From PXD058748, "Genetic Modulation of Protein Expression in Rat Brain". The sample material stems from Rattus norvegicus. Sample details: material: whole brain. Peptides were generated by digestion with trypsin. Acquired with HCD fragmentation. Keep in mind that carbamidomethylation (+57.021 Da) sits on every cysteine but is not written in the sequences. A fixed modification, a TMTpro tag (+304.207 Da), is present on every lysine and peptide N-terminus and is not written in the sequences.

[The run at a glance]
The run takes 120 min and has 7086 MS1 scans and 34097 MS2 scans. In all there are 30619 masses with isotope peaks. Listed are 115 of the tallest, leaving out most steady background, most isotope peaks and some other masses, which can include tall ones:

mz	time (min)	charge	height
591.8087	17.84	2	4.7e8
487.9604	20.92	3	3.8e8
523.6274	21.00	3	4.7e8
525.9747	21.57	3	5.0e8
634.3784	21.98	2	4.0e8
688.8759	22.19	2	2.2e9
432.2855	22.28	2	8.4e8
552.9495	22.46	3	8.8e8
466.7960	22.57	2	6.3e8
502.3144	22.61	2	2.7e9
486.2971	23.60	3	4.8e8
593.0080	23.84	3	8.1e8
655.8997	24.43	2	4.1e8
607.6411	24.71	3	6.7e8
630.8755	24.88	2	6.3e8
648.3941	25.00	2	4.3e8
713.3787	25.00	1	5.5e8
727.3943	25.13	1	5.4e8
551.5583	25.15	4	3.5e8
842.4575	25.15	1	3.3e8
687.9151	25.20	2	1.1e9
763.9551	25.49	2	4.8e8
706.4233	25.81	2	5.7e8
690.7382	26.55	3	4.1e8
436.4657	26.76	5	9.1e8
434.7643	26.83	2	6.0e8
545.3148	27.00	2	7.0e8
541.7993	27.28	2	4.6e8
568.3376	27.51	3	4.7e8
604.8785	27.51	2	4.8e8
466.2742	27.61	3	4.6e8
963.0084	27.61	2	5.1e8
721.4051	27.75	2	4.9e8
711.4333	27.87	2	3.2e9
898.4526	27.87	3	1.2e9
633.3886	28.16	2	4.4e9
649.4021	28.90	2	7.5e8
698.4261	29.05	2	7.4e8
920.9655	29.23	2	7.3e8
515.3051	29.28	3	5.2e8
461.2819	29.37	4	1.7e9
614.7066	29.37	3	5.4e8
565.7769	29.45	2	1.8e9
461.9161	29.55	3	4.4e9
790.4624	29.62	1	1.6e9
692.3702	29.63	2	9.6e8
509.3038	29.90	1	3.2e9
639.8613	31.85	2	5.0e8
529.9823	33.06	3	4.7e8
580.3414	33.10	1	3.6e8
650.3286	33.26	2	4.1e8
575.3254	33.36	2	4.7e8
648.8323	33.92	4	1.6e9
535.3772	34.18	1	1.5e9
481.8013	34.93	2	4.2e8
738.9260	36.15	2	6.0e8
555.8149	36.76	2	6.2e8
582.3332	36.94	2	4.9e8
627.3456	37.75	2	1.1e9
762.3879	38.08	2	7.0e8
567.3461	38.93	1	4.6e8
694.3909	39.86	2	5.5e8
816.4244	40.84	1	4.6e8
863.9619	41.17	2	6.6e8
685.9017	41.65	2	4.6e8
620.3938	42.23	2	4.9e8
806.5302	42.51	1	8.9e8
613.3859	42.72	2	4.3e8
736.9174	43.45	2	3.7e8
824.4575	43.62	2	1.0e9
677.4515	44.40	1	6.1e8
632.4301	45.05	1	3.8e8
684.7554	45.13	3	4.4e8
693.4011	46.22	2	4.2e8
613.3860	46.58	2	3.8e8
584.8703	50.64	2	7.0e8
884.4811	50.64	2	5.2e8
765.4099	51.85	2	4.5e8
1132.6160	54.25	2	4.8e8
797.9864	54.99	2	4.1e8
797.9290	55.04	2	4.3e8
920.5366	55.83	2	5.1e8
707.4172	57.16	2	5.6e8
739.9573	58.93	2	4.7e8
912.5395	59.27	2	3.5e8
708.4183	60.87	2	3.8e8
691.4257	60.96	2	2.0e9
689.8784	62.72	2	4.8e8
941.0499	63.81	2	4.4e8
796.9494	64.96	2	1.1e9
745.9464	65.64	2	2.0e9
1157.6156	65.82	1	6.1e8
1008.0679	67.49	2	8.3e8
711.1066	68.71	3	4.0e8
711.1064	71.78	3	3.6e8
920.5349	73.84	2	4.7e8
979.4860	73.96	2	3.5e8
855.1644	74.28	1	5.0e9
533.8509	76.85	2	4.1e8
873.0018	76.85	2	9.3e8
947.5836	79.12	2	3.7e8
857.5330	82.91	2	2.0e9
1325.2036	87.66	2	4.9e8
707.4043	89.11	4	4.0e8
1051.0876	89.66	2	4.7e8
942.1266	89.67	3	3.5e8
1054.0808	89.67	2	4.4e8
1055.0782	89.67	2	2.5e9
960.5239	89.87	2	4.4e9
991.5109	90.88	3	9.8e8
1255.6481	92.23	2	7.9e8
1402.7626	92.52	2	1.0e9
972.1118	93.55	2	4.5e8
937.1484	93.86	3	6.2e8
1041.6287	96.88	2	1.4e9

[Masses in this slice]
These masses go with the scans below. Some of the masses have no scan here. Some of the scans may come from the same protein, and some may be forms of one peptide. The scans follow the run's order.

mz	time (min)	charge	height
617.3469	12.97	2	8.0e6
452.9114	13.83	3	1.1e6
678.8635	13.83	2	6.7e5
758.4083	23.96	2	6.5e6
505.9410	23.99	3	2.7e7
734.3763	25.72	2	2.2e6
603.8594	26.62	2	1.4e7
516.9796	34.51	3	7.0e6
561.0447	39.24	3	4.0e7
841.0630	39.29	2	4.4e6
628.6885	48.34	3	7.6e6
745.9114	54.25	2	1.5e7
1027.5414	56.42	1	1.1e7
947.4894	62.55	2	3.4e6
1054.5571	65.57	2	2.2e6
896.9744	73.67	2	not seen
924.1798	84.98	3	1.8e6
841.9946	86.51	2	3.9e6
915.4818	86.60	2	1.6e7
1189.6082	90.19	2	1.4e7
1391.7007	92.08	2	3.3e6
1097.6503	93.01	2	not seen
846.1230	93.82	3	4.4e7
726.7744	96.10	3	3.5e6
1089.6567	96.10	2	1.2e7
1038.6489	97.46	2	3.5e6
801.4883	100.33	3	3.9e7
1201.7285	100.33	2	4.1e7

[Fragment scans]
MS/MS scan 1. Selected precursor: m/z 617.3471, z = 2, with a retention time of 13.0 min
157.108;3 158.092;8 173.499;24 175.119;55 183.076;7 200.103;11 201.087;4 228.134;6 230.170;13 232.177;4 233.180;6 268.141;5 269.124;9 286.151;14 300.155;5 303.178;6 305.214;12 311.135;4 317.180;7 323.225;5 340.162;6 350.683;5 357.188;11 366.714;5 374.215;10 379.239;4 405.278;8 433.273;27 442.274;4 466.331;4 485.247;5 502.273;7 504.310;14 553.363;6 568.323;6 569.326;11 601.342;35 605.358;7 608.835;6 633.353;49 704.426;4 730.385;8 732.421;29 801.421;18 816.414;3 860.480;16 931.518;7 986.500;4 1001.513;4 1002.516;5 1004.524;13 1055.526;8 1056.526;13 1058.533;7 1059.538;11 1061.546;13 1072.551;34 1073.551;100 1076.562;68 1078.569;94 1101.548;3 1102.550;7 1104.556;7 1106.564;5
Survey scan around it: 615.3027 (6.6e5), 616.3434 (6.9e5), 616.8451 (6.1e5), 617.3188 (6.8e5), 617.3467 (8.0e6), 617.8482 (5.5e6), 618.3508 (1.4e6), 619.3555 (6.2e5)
Leading candidate: QAEVQAQR, probability 0.99
From: Small ribosomal subunit protein mS26 (Mrps26, Q9EPJ3)
Peaks accounted for:
175.119	y1
633.353	b3
601.342	y5
732.421	b4
433.273	b1
801.421	y7
860.480	b5
504.310	b2
286.151	y2-NH3
305.214	cleaved tag
357.188	y3-NH3
374.215	y3
158.092	y1-NH3
405.278	a1
730.385	y6
931.518	b6
502.273	y4
605.358	a3
608.835	parent-NH3 2+
303.178	y2
485.247	y4-NH3
300.155	int AEV
704.426	a4
157.108	y1-H2O

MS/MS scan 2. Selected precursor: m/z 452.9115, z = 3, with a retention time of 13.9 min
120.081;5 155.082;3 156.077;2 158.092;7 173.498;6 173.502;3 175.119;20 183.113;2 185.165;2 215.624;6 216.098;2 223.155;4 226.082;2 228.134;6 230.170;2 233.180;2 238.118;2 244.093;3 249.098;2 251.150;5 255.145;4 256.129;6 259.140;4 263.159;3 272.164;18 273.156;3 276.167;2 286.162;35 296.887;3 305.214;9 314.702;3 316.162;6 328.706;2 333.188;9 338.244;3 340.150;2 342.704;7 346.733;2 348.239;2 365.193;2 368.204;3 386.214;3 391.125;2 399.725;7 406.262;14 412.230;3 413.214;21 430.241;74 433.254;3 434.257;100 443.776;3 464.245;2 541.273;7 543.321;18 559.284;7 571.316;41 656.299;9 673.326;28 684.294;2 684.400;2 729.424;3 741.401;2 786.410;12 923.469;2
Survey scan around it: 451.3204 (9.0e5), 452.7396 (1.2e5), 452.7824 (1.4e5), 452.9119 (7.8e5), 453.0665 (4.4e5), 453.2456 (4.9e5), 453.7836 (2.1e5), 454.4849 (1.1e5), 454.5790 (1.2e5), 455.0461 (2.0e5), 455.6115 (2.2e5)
Leading candidate: EHLNEPGTR, probability 0.99
From: Phospholipase A-2-activating protein (Plaa, P54319)
Peaks accounted for:
434.257	b1
430.241	y4
571.316	b2
286.162	b2 2+
673.326	y6
413.214	y4-NH3
175.119	y1
543.321	a2
406.262	a1
786.410	y7
656.299	y6-NH3
333.188	y3
305.214	cleaved tag
399.725	b4 2+
559.284	y5
342.704	b3 2+
158.092	y1-NH3
316.162	y3-NH3
215.624	y4 2+
228.134	int LN
256.129	int PGT
251.150	int HL
223.155	int HL-CO
259.140	y2-NH3
244.093	int NE
155.082	int PG
412.230	y4-H2O
923.469	y8
216.098	int NE-CO
226.082	int NE-H2O
238.118	int PGT-H2O
464.245	b5 2+
276.167	y2
684.400	b3
365.193	int HLN

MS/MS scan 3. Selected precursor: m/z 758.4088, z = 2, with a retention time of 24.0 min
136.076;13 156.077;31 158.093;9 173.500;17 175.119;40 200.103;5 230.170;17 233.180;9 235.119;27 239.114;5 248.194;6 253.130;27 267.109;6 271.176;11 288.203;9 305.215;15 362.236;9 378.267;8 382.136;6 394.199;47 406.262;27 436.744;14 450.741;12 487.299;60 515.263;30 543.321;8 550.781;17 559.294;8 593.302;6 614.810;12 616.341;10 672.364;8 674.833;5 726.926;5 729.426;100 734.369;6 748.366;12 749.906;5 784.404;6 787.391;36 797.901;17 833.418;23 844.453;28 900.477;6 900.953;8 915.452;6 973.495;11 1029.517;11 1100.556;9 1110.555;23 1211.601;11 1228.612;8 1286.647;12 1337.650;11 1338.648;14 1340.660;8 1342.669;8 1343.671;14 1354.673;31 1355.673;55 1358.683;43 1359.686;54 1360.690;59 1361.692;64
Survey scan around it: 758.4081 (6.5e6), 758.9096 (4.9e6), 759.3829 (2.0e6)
Leading candidate: THEDIEAQIR, probability 0.99
From: Splicing factor 3B subunit 1 (Sf3b1, G3V7T6)
Peaks accounted for:
729.426	y6
487.299	y4
175.119	y1
787.391	b4
515.263	b6 2+
844.453	y7
406.262	b1
1110.555	y9
550.781	b7 2+
305.215	cleaved tag
614.810	b8 2+
450.741	b5 2+
973.495	y8
271.176	y2-NH3
1029.517	b6
616.341	y5
1100.556	b7
288.203	y2
158.093	y1-NH3
378.267	a1
543.321	b2
1228.612	b8
672.364	b3
900.477	b5
267.109	int HE
382.136	int HED
239.114	int HE-CO
200.103	int AQ

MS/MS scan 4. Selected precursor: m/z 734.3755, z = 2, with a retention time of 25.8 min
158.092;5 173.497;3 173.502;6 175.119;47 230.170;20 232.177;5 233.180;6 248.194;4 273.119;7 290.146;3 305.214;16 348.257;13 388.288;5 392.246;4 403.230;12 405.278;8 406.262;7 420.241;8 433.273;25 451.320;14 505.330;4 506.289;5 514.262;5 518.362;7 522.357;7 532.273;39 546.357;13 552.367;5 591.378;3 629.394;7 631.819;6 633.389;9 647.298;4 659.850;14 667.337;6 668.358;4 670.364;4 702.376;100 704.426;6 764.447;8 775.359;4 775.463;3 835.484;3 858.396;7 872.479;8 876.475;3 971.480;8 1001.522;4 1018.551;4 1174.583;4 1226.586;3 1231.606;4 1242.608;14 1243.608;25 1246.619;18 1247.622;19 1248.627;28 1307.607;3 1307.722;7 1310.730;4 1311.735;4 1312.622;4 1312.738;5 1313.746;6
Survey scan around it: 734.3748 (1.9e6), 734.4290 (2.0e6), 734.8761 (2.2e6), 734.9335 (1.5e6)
Leading candidate: QLM(+15.99)QDELDR, probability 0.99
From: Unconventional myosin-Va (Myo5a, Q9QYF3)
Peaks accounted for:
702.376	parent-CH4SO 2+
175.119	y1
532.273	y4
433.273	b1
305.214	cleaved tag
546.357	b2
403.230	y3
971.480	y8-CH4SO
405.278	a1
872.479	b5-CH4SO
629.394	b3-CH4SO
858.396	y7-CH4SO
518.362	a2
273.119	y2-NH3
158.092	y1-NH3
514.262	y4-H2O
1001.522	b6-CH4SO
647.298	y5
775.359	y6
290.146	y2

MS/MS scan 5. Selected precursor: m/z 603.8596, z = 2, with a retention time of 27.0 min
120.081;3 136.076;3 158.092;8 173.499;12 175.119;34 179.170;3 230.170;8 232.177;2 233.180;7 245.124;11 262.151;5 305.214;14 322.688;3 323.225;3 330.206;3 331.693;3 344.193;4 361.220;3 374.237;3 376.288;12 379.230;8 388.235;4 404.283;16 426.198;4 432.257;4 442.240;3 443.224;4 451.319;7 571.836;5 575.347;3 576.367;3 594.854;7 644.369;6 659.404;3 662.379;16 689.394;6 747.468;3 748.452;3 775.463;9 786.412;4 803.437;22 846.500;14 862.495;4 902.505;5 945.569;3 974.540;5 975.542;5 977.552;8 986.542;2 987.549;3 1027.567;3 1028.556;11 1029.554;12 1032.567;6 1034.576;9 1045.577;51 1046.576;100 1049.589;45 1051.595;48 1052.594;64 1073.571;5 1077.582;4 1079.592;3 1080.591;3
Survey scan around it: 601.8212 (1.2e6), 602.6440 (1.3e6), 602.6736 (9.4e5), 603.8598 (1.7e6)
Leading candidate: VNGSLAVSR, probability 0.99
From: Protein phosphatase 1A (Ppm1a, P20650) (or a close relative)
Peaks accounted for:
175.119	y1
803.437	y8
662.379	b4
404.283	b1
846.500	b6
305.214	cleaved tag
376.288	a1
245.124	y2-NH3
775.463	b5
158.092	y1-NH3
594.854	parent-H2O 2+
689.394	y7
644.369	b4-H2O
262.151	y2
344.193	y3-NH3
786.412	y8-NH3
432.257	y4
575.347	b3
945.569	b7
747.468	a5
361.220	y3

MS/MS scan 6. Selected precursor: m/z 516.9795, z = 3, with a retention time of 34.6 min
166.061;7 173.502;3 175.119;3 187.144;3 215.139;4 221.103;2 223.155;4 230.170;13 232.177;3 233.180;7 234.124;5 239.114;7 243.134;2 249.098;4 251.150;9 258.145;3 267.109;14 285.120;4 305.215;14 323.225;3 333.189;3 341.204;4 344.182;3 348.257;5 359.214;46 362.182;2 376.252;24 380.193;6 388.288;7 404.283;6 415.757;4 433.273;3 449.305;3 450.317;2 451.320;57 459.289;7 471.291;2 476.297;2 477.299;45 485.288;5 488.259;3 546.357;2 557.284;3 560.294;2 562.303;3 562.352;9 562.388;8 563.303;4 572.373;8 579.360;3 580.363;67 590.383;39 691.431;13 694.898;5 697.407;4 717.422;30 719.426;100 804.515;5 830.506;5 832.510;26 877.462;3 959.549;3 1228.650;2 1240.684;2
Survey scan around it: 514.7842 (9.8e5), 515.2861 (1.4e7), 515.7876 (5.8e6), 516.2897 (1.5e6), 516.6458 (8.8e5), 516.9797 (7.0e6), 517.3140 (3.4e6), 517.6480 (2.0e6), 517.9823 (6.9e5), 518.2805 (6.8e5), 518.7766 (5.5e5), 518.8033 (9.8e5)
Leading candidate: ATIEIHEK, probability 0.99
From: Neural cell adhesion molecule L1-like protein (Chl1, M0RC17)
Peaks accounted for:
719.426	b4
580.363	y2
451.320	y1
359.214	y3 2+
477.299	b2
590.383	b3
717.422	y3
832.510	b5
376.252	b1
305.215	cleaved tag
267.109	int HE
691.431	a4
562.352	y2-H2O
251.150	int IH
562.388	a3
572.373	b3-H2O
239.114	int HE-CO
459.289	b2-H2O
380.193	int EIH
348.257	a1
830.506	y4
804.515	a5
485.288	b6 2+
249.098	int HE-H2O
215.139	int TI
415.757	y4 2+
223.155	int IH-CO
187.144	int TI-CO
344.182	int TIE
449.305	a2
959.549	y5
243.134	int IE
362.182	int EIH-H2O

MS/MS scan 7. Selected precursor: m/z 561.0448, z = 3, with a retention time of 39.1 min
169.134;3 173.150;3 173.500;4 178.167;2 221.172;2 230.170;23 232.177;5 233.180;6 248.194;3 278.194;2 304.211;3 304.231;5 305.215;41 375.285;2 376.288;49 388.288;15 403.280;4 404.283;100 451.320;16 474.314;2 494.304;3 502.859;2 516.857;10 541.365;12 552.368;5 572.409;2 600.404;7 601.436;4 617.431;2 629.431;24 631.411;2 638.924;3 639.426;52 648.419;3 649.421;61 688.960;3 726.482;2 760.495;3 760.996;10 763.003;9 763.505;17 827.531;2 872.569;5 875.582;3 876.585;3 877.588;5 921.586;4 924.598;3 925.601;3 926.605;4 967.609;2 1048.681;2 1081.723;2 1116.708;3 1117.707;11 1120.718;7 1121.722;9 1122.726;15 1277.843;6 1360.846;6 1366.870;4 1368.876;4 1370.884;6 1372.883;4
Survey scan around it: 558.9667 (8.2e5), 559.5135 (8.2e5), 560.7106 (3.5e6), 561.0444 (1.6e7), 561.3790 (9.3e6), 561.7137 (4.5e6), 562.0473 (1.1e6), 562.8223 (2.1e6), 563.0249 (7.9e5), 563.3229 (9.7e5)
Leading candidate: VPVKPTK, probability 0.99
From: Unconventional myosin-Va (Myo5a, Q9QYF3)
Peaks accounted for:
404.283	b1
649.421	y3
639.426	y6 2+
376.288	a1
305.215	cleaved tag
629.431	int PVK
451.320	y1
541.365	y4 2+
516.857	b4 2+
600.404	b3
1277.843	y6
552.368	y2
1081.723	y4
631.411	y3-H2O
726.482	int PVKP
572.409	a3
827.531	int PVKPT

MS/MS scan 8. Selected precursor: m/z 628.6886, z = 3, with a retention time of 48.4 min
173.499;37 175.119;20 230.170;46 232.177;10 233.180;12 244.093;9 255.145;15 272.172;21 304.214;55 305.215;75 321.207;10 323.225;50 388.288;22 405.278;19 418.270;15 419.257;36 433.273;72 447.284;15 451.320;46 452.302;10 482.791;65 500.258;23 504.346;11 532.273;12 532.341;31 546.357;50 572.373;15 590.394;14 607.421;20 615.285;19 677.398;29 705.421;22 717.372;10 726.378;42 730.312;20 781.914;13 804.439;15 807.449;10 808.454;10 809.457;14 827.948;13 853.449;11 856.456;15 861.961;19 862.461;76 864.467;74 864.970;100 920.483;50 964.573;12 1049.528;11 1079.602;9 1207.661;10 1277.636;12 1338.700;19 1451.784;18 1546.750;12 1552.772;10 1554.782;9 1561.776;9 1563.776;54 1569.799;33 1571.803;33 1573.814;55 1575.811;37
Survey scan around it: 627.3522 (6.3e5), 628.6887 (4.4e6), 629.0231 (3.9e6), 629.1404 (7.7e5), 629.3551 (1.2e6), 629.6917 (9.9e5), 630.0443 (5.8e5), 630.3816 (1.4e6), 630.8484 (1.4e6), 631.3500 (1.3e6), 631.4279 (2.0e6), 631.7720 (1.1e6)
Leading candidate: QLMQDELDRK, probability 0.99
From: Unconventional myosin-Va (Myo5a, Q9QYF3)
Peaks accounted for:
305.215	cleaved tag
433.273	b1
482.791	y5 2+
304.214	y2 2+
546.357	b2
920.483	b5
451.320	y1
677.398	b3
705.421	y3-NH3
607.421	y2
405.278	a1
1338.700	y8
1451.784	y9
418.270	y4 2+
590.394	y2-NH3
1277.636	b8
964.573	y5
1049.528	b6
1207.661	y7
717.372	b9 2+
1079.602	y6

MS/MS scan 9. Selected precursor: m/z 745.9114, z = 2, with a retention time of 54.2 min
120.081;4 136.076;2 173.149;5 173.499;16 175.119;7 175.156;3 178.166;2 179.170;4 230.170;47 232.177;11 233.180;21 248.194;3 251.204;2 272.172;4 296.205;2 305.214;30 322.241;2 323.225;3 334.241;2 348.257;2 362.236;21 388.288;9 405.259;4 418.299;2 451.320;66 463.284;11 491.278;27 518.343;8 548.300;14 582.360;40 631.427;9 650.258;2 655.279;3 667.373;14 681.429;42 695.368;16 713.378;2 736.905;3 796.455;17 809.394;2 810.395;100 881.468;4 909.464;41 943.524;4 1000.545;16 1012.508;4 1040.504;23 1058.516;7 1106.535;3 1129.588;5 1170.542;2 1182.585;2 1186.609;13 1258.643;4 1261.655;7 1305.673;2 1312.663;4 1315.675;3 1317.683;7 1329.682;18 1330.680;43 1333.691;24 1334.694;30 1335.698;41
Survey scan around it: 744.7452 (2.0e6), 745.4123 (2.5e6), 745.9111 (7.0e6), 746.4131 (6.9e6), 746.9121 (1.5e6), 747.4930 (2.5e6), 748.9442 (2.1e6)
Leading candidate: GEGFDVMK, probability 0.99
From: Developmentally-regulated GTP-binding protein 2 (Drg2, A6HF46)
Peaks accounted for:
810.395	b5
451.320	y1
681.429	y3
909.464	b6
582.360	y2
305.214	cleaved tag
491.278	b2
1040.504	b7
362.236	b1
796.455	y4
695.368	b4
1000.545	y6
548.300	b3
667.373	a4
463.284	a2
1129.588	y7
881.468	a6
1012.508	a7
120.081	imm. F
943.524	y5
736.905	parent-H2O 2+
334.241	a1

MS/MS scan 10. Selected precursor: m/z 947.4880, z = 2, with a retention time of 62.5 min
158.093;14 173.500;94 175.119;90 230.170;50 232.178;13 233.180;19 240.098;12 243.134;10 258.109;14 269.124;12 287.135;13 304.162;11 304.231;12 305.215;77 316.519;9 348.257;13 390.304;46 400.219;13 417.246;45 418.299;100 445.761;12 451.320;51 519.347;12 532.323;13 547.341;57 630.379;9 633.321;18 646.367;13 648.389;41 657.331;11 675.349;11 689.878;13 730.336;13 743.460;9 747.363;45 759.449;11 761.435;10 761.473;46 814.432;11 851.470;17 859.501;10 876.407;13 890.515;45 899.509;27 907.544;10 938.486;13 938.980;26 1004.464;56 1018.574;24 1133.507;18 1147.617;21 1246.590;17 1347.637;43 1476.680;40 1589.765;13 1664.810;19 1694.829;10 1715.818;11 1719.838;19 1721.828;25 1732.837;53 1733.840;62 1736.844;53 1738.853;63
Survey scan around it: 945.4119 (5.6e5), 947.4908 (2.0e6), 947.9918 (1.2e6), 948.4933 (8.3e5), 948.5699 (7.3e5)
Leading candidate: LETLEQENSELER, probability 0.99
From: Coiled coil domain containing 88A (Ccdc88a, A0ABK0LW68)
Peaks accounted for:
418.299	b1
175.119	y1
305.215	cleaved tag
547.341	b2
1004.464	y8
761.473	b4
390.304	a1
890.515	b5
417.246	y3
747.363	y6
1347.637	y11
648.389	b3
1476.680	y12
938.980	parent-NH3 2+
1018.574	b6
1147.617	b7
1133.507	y9
633.321	y5
1246.590	y10
158.093	y1-NH3
258.109	int EQ
876.407	y7
400.219	y3-NH3
730.336	y6-NH3
938.486	parent-H2O 2+
287.135	y2-NH3
519.347	a2
240.098	int EQ-H2O
304.162	y2
243.134	int LE
630.379	b3-H2O
743.460	b4-H2O

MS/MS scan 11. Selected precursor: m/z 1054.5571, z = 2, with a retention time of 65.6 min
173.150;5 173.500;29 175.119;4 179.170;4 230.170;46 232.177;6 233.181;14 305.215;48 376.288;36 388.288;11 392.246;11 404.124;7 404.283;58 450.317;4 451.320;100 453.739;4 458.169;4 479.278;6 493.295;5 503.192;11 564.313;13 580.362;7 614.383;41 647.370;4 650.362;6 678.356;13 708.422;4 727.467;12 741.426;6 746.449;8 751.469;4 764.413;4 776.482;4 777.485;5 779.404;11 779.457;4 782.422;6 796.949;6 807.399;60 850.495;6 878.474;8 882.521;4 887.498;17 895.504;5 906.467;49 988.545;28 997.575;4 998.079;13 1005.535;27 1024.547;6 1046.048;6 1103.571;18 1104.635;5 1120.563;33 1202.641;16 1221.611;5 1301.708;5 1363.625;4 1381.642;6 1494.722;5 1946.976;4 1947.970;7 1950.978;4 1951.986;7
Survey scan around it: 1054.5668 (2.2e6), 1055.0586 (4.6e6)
Leading candidate: VCNEVVDTCLYK, probability 0.99
From: Protein phosphatase 1A (Ppm1a, P20650)
Peaks accounted for:
451.320	y1
807.399	b4
404.283	b1
906.467	b5
305.215	cleaved tag
614.383	y2
376.288	a1
1120.563	b7
988.545	y5
1005.535	b6
1103.571	y6
887.498	y4
1202.641	y7
564.313	b2
678.356	b3
727.467	y3
503.192	int CNEV
779.404	a4
878.474	a5
404.124	int CNE
1381.642	b9
1046.048	parent-NH3 2+
650.362	a3
1494.722	b10
1221.611	b8
1301.708	y8
1363.625	b9-H2O
Further peaks fit a co-eluting peptide: STTSTIESFAAQEK [z=2] - b2 493.295, y2 580.362, y3 708.422, y4 779.457, b5 782.422, y5 850.495, b6 895.504, b7 1024.547

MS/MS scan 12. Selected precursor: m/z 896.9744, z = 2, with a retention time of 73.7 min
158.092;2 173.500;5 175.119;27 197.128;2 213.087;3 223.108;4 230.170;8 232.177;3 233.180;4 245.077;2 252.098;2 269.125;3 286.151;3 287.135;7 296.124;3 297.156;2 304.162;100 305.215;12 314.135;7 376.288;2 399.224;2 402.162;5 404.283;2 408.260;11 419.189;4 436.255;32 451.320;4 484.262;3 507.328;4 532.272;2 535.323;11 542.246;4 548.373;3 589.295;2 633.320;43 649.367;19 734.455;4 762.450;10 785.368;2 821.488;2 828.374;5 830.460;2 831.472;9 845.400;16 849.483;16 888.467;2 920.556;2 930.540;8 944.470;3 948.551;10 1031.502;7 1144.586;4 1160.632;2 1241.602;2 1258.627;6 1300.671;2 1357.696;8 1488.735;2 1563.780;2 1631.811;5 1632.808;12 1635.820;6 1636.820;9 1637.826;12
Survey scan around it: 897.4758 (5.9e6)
Leading candidate: MVNLSVPDTIDER, probability 0.99
From: Lymphocyte cytosolic protein 1 (Lcp1, A0A8I6G984)
Peaks accounted for:
304.162	y2
633.320	y5
436.255	b1
175.119	y1
649.367	b3
845.400	y7
849.483	b5
305.215	cleaved tag
535.323	b2
408.260	a1
762.450	b4
948.551	b6
831.472	b5-H2O
930.540	b6-H2O
1357.696	y12
314.135	int PDT
287.135	y2-NH3
1031.502	y9
1258.627	y11
402.162	y3-NH3
828.374	y7-NH3
542.246	int PDTID
1144.586	y10
734.455	a4
507.328	a2
419.189	y3
286.151	y2-H2O
296.124	int PDT-H2O
213.087	int PD
944.470	y8
158.092	y1-NH3
821.488	a5
920.556	a6
197.128	int VP
1160.632	b8
532.272	y4
245.077	int DE
1241.602	y11-NH3
888.467	parent-NH3 2+

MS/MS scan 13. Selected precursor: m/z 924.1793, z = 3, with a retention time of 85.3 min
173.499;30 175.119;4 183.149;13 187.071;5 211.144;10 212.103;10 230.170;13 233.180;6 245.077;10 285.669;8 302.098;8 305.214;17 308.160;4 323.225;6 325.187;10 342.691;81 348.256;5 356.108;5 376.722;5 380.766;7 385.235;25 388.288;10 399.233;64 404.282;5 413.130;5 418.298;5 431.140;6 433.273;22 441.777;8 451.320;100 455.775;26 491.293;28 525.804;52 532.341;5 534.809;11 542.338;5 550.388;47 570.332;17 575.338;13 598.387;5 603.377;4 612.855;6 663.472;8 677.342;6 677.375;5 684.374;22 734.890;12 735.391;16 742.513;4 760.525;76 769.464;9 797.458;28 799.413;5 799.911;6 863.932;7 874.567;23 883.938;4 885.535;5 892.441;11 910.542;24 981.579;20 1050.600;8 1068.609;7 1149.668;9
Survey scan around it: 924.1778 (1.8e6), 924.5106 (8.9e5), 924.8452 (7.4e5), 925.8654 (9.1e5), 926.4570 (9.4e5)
Leading candidate: QHNILASVGEDEEGINPLVK, probability 0.99
From: Vacuolar protein sorting-associated protein 11 homolog (Vps11, D3ZTB4)
Peaks accounted for:
451.320	y1
342.691	b3 2+
760.525	y4
399.233	b4 2+
525.804	b7-H2O 2+
550.388	y2
797.458	b4
491.293	b6 2+
455.775	b5 2+
910.542	b5
874.567	y5
684.374	b3
433.273	b1
981.579	b6
305.214	cleaved tag
570.332	b2
735.391	b11 2+ iso1
575.338	b8-H2O 2+
183.149	int PL-CO
734.890	b11 2+
534.809	b7 2+
892.441	b14 2+
325.187	int INP
245.077	int ED
212.103	int NP
211.144	int PL
769.464	a4
1149.668	b8-H2O
285.669	b2 2+
1050.600	b7-H2O
302.098	int GED
663.472	y3
380.766	y4 2+
863.932	b13 2+
1068.609	b7
799.911	b12 2+ iso1
431.140	int GEDE
612.855	b9 2+
677.375	b10 2+
542.338	a2
187.071	int GE
799.413	b12 2+
742.513	y4-H2O

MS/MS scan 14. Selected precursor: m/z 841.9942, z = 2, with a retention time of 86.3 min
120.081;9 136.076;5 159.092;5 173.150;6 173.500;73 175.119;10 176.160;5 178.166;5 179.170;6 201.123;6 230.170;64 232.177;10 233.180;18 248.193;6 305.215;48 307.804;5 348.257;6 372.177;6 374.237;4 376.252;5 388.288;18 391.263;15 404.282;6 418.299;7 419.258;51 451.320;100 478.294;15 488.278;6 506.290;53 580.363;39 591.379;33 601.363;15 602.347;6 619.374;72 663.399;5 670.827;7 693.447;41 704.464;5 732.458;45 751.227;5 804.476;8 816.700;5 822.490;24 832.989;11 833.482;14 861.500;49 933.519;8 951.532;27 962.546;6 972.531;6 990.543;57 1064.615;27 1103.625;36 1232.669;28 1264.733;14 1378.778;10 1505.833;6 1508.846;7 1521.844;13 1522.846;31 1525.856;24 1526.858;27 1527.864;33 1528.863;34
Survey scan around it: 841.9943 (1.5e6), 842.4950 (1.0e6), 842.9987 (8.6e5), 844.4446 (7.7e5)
Leading candidate: NSILEELEK, probability 0.99
From: Calmodulin-regulated spectrin-associated protein 1 (Camsap1, D3Z8E6)
Peaks accounted for:
451.320	y1
619.374	b3
990.543	b6
506.290	b2
419.258	b1
861.500	b5
305.215	cleaved tag
732.458	b4
693.447	y3
580.363	y2
1103.625	b7
591.379	a3
1232.669	b8
1064.615	y6
951.532	y5
822.490	y4
601.363	b3-H2O
391.263	a1
478.294	a2
1264.733	y8
833.482	parent-NH3 2+
832.989	parent-H2O 2+
804.476	y4-H2O
933.519	y5-H2O
372.177	int LEE
201.123	int SI
972.531	b6-H2O
602.347	b3-NH3
488.278	b2-H2O
962.546	a6
704.464	a4

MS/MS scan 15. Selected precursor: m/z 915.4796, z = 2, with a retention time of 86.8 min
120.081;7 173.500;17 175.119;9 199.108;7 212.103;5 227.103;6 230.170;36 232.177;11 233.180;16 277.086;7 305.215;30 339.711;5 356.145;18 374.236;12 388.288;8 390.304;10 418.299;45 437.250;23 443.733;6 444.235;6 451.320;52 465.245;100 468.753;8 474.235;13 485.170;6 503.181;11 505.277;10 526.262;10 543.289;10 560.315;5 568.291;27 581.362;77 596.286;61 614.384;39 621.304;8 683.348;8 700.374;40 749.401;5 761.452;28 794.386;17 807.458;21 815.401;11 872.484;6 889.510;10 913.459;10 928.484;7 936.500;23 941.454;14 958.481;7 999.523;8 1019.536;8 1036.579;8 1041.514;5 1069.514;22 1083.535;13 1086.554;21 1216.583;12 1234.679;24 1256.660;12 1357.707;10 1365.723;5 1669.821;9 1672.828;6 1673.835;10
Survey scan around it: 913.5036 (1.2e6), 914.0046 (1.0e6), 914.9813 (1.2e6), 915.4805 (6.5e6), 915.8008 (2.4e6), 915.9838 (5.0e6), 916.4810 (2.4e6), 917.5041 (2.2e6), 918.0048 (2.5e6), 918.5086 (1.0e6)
Leading candidate: CMPTFQFYK, probability 0.99
From: Thioredoxin (Txn, P11232)
Peaks accounted for:
465.245	b1
596.286	b2
451.320	y1
614.384	y2
305.215	cleaved tag
761.452	y3
568.291	a2
1234.679	y7
437.250	a1
1069.514	b6
794.386	b4
941.454	b5
474.235	int PTFQ
1216.583	b7
889.510	y4
913.459	a5
621.304	int PTFQF
1036.579	y5
120.081	imm. F
199.108	int PT
872.484	y4-NH3
1041.514	a6
560.315	y6-H2O 2+
1365.723	y8

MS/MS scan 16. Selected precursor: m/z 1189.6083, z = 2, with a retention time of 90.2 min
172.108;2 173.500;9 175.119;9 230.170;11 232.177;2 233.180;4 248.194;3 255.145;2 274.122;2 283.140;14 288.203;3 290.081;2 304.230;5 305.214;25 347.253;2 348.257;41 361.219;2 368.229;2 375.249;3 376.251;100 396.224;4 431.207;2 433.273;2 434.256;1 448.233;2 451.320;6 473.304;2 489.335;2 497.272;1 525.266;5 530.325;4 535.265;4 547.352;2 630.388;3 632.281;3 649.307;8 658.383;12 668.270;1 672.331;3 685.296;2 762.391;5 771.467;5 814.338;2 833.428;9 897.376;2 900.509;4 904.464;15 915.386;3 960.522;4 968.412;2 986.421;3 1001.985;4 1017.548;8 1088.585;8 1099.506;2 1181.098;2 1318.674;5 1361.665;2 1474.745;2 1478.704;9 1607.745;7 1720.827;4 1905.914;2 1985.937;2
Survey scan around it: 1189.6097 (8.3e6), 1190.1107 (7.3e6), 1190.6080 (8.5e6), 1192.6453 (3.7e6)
Leading candidate: APGQLECETAIAALNSCLR, probability 0.99
From: Talin 1 (Tln1, G3V852)
Peaks accounted for:
376.251	b1
348.257	a1
305.214	cleaved tag
904.464	y8
283.140	int PGQ
658.383	b4
175.119	y1
833.428	y7
1478.704	y13
1088.585	y10
1017.548	y9
649.307	y5
1607.745	y14
525.266	int PGQLE
1318.674	y12
762.391	y6
771.467	b5
396.224	int PGQL
530.325	b3
535.265	y4
900.509	b6
1001.985	y18 2+
1720.827	y15
632.281	y5-NH3
630.388	a4
288.203	y2
1985.937	y18-NH3
1181.098	parent-NH3 2+
473.304	b2
1361.665	b10
685.296	int PGQLEC
448.233	y3
431.207	y3-NH3
1905.914	y17
274.122	int CL
1474.745	b11
290.081	int EC

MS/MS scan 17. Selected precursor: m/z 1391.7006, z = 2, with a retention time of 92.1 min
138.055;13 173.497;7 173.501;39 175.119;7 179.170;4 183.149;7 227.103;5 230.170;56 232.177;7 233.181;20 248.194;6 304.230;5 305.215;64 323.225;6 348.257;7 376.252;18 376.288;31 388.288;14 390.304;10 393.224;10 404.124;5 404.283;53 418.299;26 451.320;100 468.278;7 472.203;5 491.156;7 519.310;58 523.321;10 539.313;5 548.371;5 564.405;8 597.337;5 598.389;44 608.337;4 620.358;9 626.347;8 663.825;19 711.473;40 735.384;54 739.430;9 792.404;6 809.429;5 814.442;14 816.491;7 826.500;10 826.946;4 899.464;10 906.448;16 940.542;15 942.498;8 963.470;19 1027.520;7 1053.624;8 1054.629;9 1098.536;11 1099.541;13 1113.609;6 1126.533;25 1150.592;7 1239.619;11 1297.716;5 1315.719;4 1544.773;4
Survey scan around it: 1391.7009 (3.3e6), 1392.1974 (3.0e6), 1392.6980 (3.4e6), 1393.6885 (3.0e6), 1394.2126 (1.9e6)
Leading candidate: VDTDGNGYISCNELNDLFK, probability 0.99
From: Lymphocyte cytosolic protein 1 (Lcp1, A0A8I6G984)
Peaks accounted for:
451.320	y1
305.215	cleaved tag
519.310	b2
735.384	b4
404.283	b1
598.389	y2
711.473	y3
376.288	a1
1126.533	b8
963.470	b7
906.448	b6
940.542	y5
1099.541	a8 iso1
1098.536	a8
1239.619	b9
826.500	y4
1054.629	y6 iso1
620.358	b3
1053.624	y6
491.156	int SCNE
792.404	b5
472.203	int ELND
404.124	int CNE

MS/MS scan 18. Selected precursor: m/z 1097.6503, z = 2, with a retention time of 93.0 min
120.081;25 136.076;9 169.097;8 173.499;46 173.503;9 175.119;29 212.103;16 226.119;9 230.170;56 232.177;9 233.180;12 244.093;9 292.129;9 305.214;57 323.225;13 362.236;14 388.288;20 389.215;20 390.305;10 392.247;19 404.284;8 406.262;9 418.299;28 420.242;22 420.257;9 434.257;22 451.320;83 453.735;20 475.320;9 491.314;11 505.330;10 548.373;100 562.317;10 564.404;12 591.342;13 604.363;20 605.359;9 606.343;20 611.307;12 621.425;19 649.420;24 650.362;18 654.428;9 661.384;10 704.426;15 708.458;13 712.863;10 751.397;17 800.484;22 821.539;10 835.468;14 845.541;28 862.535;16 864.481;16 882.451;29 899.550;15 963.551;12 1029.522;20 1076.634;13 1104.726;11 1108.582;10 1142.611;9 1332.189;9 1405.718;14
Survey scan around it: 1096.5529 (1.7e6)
Leading candidate: GLEM(+15.99)LVLTATPVTPK, probability 0.99
From: F-box protein 41 (Fbxo41, A0A0G2K9A9)
Peaks accounted for:
548.373	y2
451.320	y1
305.214	cleaved tag
845.541	y5
649.420	y3
800.484	b5-CH4SO
604.363	b3
751.397	b4
864.481	b5
899.550	b6-CH4SO
362.236	b1
1076.634	b7
963.551	b6
475.320	b2

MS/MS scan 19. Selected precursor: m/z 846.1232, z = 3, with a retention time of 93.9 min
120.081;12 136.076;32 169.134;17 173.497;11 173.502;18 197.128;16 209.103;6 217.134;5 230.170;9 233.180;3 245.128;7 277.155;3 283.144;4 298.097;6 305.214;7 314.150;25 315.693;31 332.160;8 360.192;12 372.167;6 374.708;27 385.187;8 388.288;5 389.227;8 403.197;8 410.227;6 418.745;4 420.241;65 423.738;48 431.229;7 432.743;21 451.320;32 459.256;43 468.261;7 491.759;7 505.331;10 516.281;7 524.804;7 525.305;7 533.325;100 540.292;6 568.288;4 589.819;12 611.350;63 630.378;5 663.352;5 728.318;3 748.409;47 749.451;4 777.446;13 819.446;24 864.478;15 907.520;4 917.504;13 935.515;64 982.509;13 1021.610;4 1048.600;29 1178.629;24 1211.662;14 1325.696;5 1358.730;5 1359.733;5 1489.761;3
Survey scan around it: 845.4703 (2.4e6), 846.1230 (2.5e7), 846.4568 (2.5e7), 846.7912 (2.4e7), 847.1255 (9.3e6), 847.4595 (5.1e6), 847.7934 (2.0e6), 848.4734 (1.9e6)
Leading candidate: DIPFSAIYFPVYAHCK, probability 0.99
From: Electrogenic aspartate/glutamate antiporter SLC25A12, mitochondrial (Slc25a12, F1LX07)
Peaks accounted for:
533.325	b2
420.241	b1
935.515	b6
611.350	y2
748.409	y3
136.076	imm. Y
451.320	y1
1048.600	b7
374.708	y3 2+
314.150	int PFS-H2O
1178.629	y7
819.446	y4
169.134	int PV-CO
197.128	int PV
864.478	b5
1211.662	b8
777.446	b4
982.509	y5
917.504	b6-H2O
120.081	imm. F
589.819	y7 2+
360.192	int PVY
505.331	a2
332.160	int PFS
403.197	int PFSA
305.214	cleaved tag
516.281	int PFSAI
431.229	int PVYA
491.759	y5 2+
245.128	int PF
209.103	int AH
410.227	y4 2+
372.167	int YAH
298.097	int HC
663.352	y8 2+
1359.733	b9 iso1
630.378	b3
1358.730	b9
1325.696	y8
217.134	int PF-CO
749.451	a4
907.520	a6
568.288	int PVYAH
728.318	int PVYAHC
277.155	int IY

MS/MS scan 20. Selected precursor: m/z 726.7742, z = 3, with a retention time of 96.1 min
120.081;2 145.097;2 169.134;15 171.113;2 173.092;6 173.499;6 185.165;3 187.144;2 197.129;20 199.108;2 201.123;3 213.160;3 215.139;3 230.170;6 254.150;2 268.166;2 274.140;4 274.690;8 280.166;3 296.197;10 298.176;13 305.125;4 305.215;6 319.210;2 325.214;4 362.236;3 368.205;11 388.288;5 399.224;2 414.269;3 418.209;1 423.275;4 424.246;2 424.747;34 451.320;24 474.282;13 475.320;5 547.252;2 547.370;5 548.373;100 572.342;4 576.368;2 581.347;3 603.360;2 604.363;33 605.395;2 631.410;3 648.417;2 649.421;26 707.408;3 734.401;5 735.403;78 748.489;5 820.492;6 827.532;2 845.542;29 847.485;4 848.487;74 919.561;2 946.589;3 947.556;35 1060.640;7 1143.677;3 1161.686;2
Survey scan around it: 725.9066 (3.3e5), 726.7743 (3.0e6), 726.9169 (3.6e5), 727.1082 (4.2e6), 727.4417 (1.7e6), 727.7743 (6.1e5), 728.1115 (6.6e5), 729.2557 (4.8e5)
Relative to scan 18, this peptide measures about 15.99 Da lighter. The peaks in common include that scan's b1, b2, b3, y1, y2, y3 and y5. Shifted by that mass: scan 18's b4 to 735.403, b5 to 848.487, b6 to 947.556, b7 to 1060.640.
Leading candidate: GLEMLVLTATPVTPK, probability 0.99
From: F-box protein 41 (Fbxo41, A0A0G2K9A9)
Peaks accounted for:
548.373	y2
735.403	b4
848.487	b5
947.556	b6
604.363	b3
845.542	y5
649.421	y3
451.320	y1
197.129	int PV
169.134	int PV-CO
298.176	int TPV
274.690	y2 2+
1060.640	b7
820.492	a5
173.092	int TA
305.215	cleaved tag
475.320	b2
748.489	y4
325.214	y3 2+
274.140	int TAT
423.275	y5 2+
280.166	int TPV-H2O
215.139	int LT
631.410	y3-H2O
185.165	int LV-CO
707.408	a4
946.589	y6
1143.677	b8-H2O
362.236	b1
201.123	int VT
213.160	int LV
414.269	y5-H2O 2+
199.108	int TP
919.561	a6
145.097	int TA-CO
827.532	y5-H2O
171.113	int TP-CO
576.368	a3
187.144	int LT-CO
399.224	int TPVT
1161.686	b8

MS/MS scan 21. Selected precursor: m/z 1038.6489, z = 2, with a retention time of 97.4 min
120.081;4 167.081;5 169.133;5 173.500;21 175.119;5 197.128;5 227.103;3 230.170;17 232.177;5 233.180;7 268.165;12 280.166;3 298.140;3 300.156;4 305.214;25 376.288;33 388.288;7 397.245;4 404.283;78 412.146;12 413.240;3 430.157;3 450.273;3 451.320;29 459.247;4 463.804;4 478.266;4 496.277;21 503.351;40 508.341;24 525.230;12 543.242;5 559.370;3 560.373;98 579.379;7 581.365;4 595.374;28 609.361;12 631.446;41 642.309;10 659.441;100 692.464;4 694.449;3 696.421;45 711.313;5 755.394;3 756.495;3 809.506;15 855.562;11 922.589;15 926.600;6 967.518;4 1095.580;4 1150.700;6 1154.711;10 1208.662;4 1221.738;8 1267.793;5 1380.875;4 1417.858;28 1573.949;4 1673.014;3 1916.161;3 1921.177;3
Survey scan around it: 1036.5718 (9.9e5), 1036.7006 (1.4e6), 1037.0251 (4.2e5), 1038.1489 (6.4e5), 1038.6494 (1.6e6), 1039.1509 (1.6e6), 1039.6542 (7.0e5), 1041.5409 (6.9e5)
Leading candidate: VVGVPVALDLITSGK, probability 0.99
From: Peroxisomal bifunctional enzyme (Ehhadh, P07896)
Peaks accounted for:
659.441	b4
560.373	b3
404.283	b1
696.421	y4
631.446	a4
503.351	b2
376.288	a1
451.320	y1
595.374	y3
1417.858	y11
305.214	cleaved tag
508.341	y2
496.277	int PVALD
809.506	y5
922.589	y6
609.361	int PVALDL
268.165	int PVA
855.562	b6
1154.711	b9
1221.738	y9
1150.700	y8
926.600	b7
1267.793	b10
197.128	int VP
169.133	int VP-CO
300.156	int ALD
1573.949	y13
1380.875	b11
1673.014	y14
413.240	int ALDL
756.495	b5

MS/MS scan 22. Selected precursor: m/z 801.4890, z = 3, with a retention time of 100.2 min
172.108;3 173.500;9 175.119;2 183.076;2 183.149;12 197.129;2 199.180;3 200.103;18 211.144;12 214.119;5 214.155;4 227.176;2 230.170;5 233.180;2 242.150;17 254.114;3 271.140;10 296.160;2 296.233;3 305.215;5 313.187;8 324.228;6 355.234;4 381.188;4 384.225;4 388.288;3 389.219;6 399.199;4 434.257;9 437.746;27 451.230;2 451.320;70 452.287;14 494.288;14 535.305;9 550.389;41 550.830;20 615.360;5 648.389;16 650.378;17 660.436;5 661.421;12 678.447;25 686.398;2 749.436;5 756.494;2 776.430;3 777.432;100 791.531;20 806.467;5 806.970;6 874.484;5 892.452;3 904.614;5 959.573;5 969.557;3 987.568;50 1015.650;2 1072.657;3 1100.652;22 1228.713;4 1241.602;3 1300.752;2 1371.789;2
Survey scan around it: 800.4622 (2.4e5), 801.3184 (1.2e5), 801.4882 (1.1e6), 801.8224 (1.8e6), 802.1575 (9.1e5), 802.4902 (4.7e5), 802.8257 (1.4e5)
Leading candidate: ETLEPLIQAAQLLQVK, probability 0.99
From: Unconventional myosin-Va (Myo5a, Q9QYF3)
Peaks accounted for:
777.432	b4
451.320	y1
987.568	b6
550.389	y2
678.447	y3
1100.652	b7
791.531	y4
200.103	int QA
242.150	int IQ
648.389	b3
452.287	int PLIQ
661.421	y3-NH3
183.149	int PL-CO
211.144	int PL
271.140	int QAA
434.257	b1
535.305	b2
313.187	int IQA
324.228	int PLI
904.614	y5
959.573	a6
305.215	cleaved tag
874.484	b5
749.436	a4
660.436	y3-H2O
399.199	int QAAQ
384.225	int IQAA
1228.713	b8
214.155	int IQ-CO
355.234	int LIQ
172.108	int QA-CO
199.180	int LI-CO
1072.657	a7
969.557	b6-H2O
227.176	int LI
1015.650	y6-NH3

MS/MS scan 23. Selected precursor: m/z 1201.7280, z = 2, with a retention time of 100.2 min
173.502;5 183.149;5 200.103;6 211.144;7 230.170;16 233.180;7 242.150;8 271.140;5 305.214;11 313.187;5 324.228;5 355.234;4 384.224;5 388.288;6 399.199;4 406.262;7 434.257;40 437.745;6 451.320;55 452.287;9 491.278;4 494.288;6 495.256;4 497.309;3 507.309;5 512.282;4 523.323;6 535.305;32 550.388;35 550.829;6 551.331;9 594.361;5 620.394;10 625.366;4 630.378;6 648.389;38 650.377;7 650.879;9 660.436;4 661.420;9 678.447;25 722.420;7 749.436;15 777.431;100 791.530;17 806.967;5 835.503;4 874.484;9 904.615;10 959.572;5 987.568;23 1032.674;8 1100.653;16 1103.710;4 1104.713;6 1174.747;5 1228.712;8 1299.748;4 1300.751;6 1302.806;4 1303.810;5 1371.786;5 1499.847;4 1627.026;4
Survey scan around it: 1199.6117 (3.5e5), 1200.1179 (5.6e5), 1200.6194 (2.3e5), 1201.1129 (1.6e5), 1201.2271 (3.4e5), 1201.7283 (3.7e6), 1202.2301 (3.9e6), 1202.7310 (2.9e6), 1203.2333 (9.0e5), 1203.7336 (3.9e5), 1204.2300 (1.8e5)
Same neutral mass as scan 22, in a different charge state and at about the same time. Recurring here: that scan's b6, b7, b8, y1, y2, y3, y4 and y5.
Leading candidate: ETLEPLIQAAQLLQVK, probability 0.99
From: Unconventional myosin-Va (Myo5a, Q9QYF3)
Peaks accounted for:
777.431	b4
451.320	y1
434.257	b1
648.389	b3
550.388	y2
535.305	b2
678.447	y3
987.568	b6
791.530	y4
1100.653	b7
749.436	a4
305.214	cleaved tag
620.394	a3
904.615	y5
874.484	b5
452.287	int PLIQ
661.420	y3-NH3
1032.674	y6
1228.712	b8
242.150	int IQ
406.262	a1
211.144	int PL
200.103	int QA
523.323	int PLIQA
1300.751	b9 iso1
630.378	b3-H2O
1104.713	y7 iso1
1303.810	y9 iso1
507.309	a2
324.228	int PLI
959.572	a6
183.149	int PL-CO
1174.747	y8
313.187	int IQA
271.140	int QAA
594.361	int PLIQAA
384.224	int IQAA
1299.748	b9
1103.710	y7
355.234	int LIQ
1302.806	y9
399.199	int QAAQ
660.436	y3-H2O

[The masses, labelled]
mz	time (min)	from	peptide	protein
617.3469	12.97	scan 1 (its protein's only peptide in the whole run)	QAEVQAQR	Mrps26 (rests on one peptide)
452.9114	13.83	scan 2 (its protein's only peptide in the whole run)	EHLNEPGTR	Plaa (rests on one peptide)
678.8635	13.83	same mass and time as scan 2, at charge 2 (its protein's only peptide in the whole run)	EHLNEPGTR	Plaa (rests on one peptide)
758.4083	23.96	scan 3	THEDIEAQIR	Sf3b1
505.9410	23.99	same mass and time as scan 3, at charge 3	THEDIEAQIR	Sf3b1
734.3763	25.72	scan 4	QLM(+15.99)QDELDR	Myo5a
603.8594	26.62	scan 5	VNGSLAVSR	Ppm1a (or a close relative)
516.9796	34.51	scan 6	ATIEIHEK	Chl1
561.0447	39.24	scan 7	VPVKPTK	Myo5a
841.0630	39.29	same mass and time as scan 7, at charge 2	VPVKPTK	Myo5a
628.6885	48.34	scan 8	QLMQDELDRK	Myo5a
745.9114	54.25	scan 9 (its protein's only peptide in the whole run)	GEGFDVMK	Drg2 (rests on one peptide)
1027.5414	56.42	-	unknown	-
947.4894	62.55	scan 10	LETLEQENSELER	Ccdc88a
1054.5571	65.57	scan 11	VCNEVVDTCLYK	Ppm1a
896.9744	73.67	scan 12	MVNLSVPDTIDER	Lcp1
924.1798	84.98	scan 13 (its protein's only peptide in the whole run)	QHNILASVGEDEEGINPLVK	Vps11 (rests on one peptide)
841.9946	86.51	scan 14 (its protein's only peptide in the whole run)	NSILEELEK	Camsap1 (rests on one peptide)
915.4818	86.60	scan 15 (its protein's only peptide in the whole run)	CMPTFQFYK	Txn (rests on one peptide)
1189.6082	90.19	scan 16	APGQLECETAIAALNSCLR	Tln1
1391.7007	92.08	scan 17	VDTDGNGYISCNELNDLFK	Lcp1
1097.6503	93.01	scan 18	GLEM(+15.99)LVLTATPVTPK	Fbxo41
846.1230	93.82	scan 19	DIPFSAIYFPVYAHCK	Slc25a12
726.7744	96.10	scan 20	GLEMLVLTATPVTPK	Fbxo41
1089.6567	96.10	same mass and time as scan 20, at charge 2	GLEMLVLTATPVTPK	Fbxo41
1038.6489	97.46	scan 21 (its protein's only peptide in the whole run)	VVGVPVALDLITSGK	Ehhadh (rests on one peptide)
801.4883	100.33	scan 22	ETLEPLIQAAQLLQVK	Myo5a
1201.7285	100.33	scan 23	ETLEPLIQAAQLLQVK	Myo5a

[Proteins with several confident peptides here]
- Scans 4, 7, 8, 22 and 23: 4 peptides of Unconventional myosin-Va (Myo5a, Q9QYF3). These scans cover residues 615-621, 1170-1179 and 1715-1730 of its 1828 residues.
- Scans 5 and 11: 2 peptides of Protein phosphatase 1A (Ppm1a, P20650). These scans cover residues 187-195 and 267-278 of its 382 residues. 1 of the peptides could also come from a close relative.
- Scans 12 and 17: 2 peptides of Lymphocyte cytosolic protein 1 (Lcp1, A0A8I6G984). These scans cover residues 113-131 and 258-270 of its 719 residues.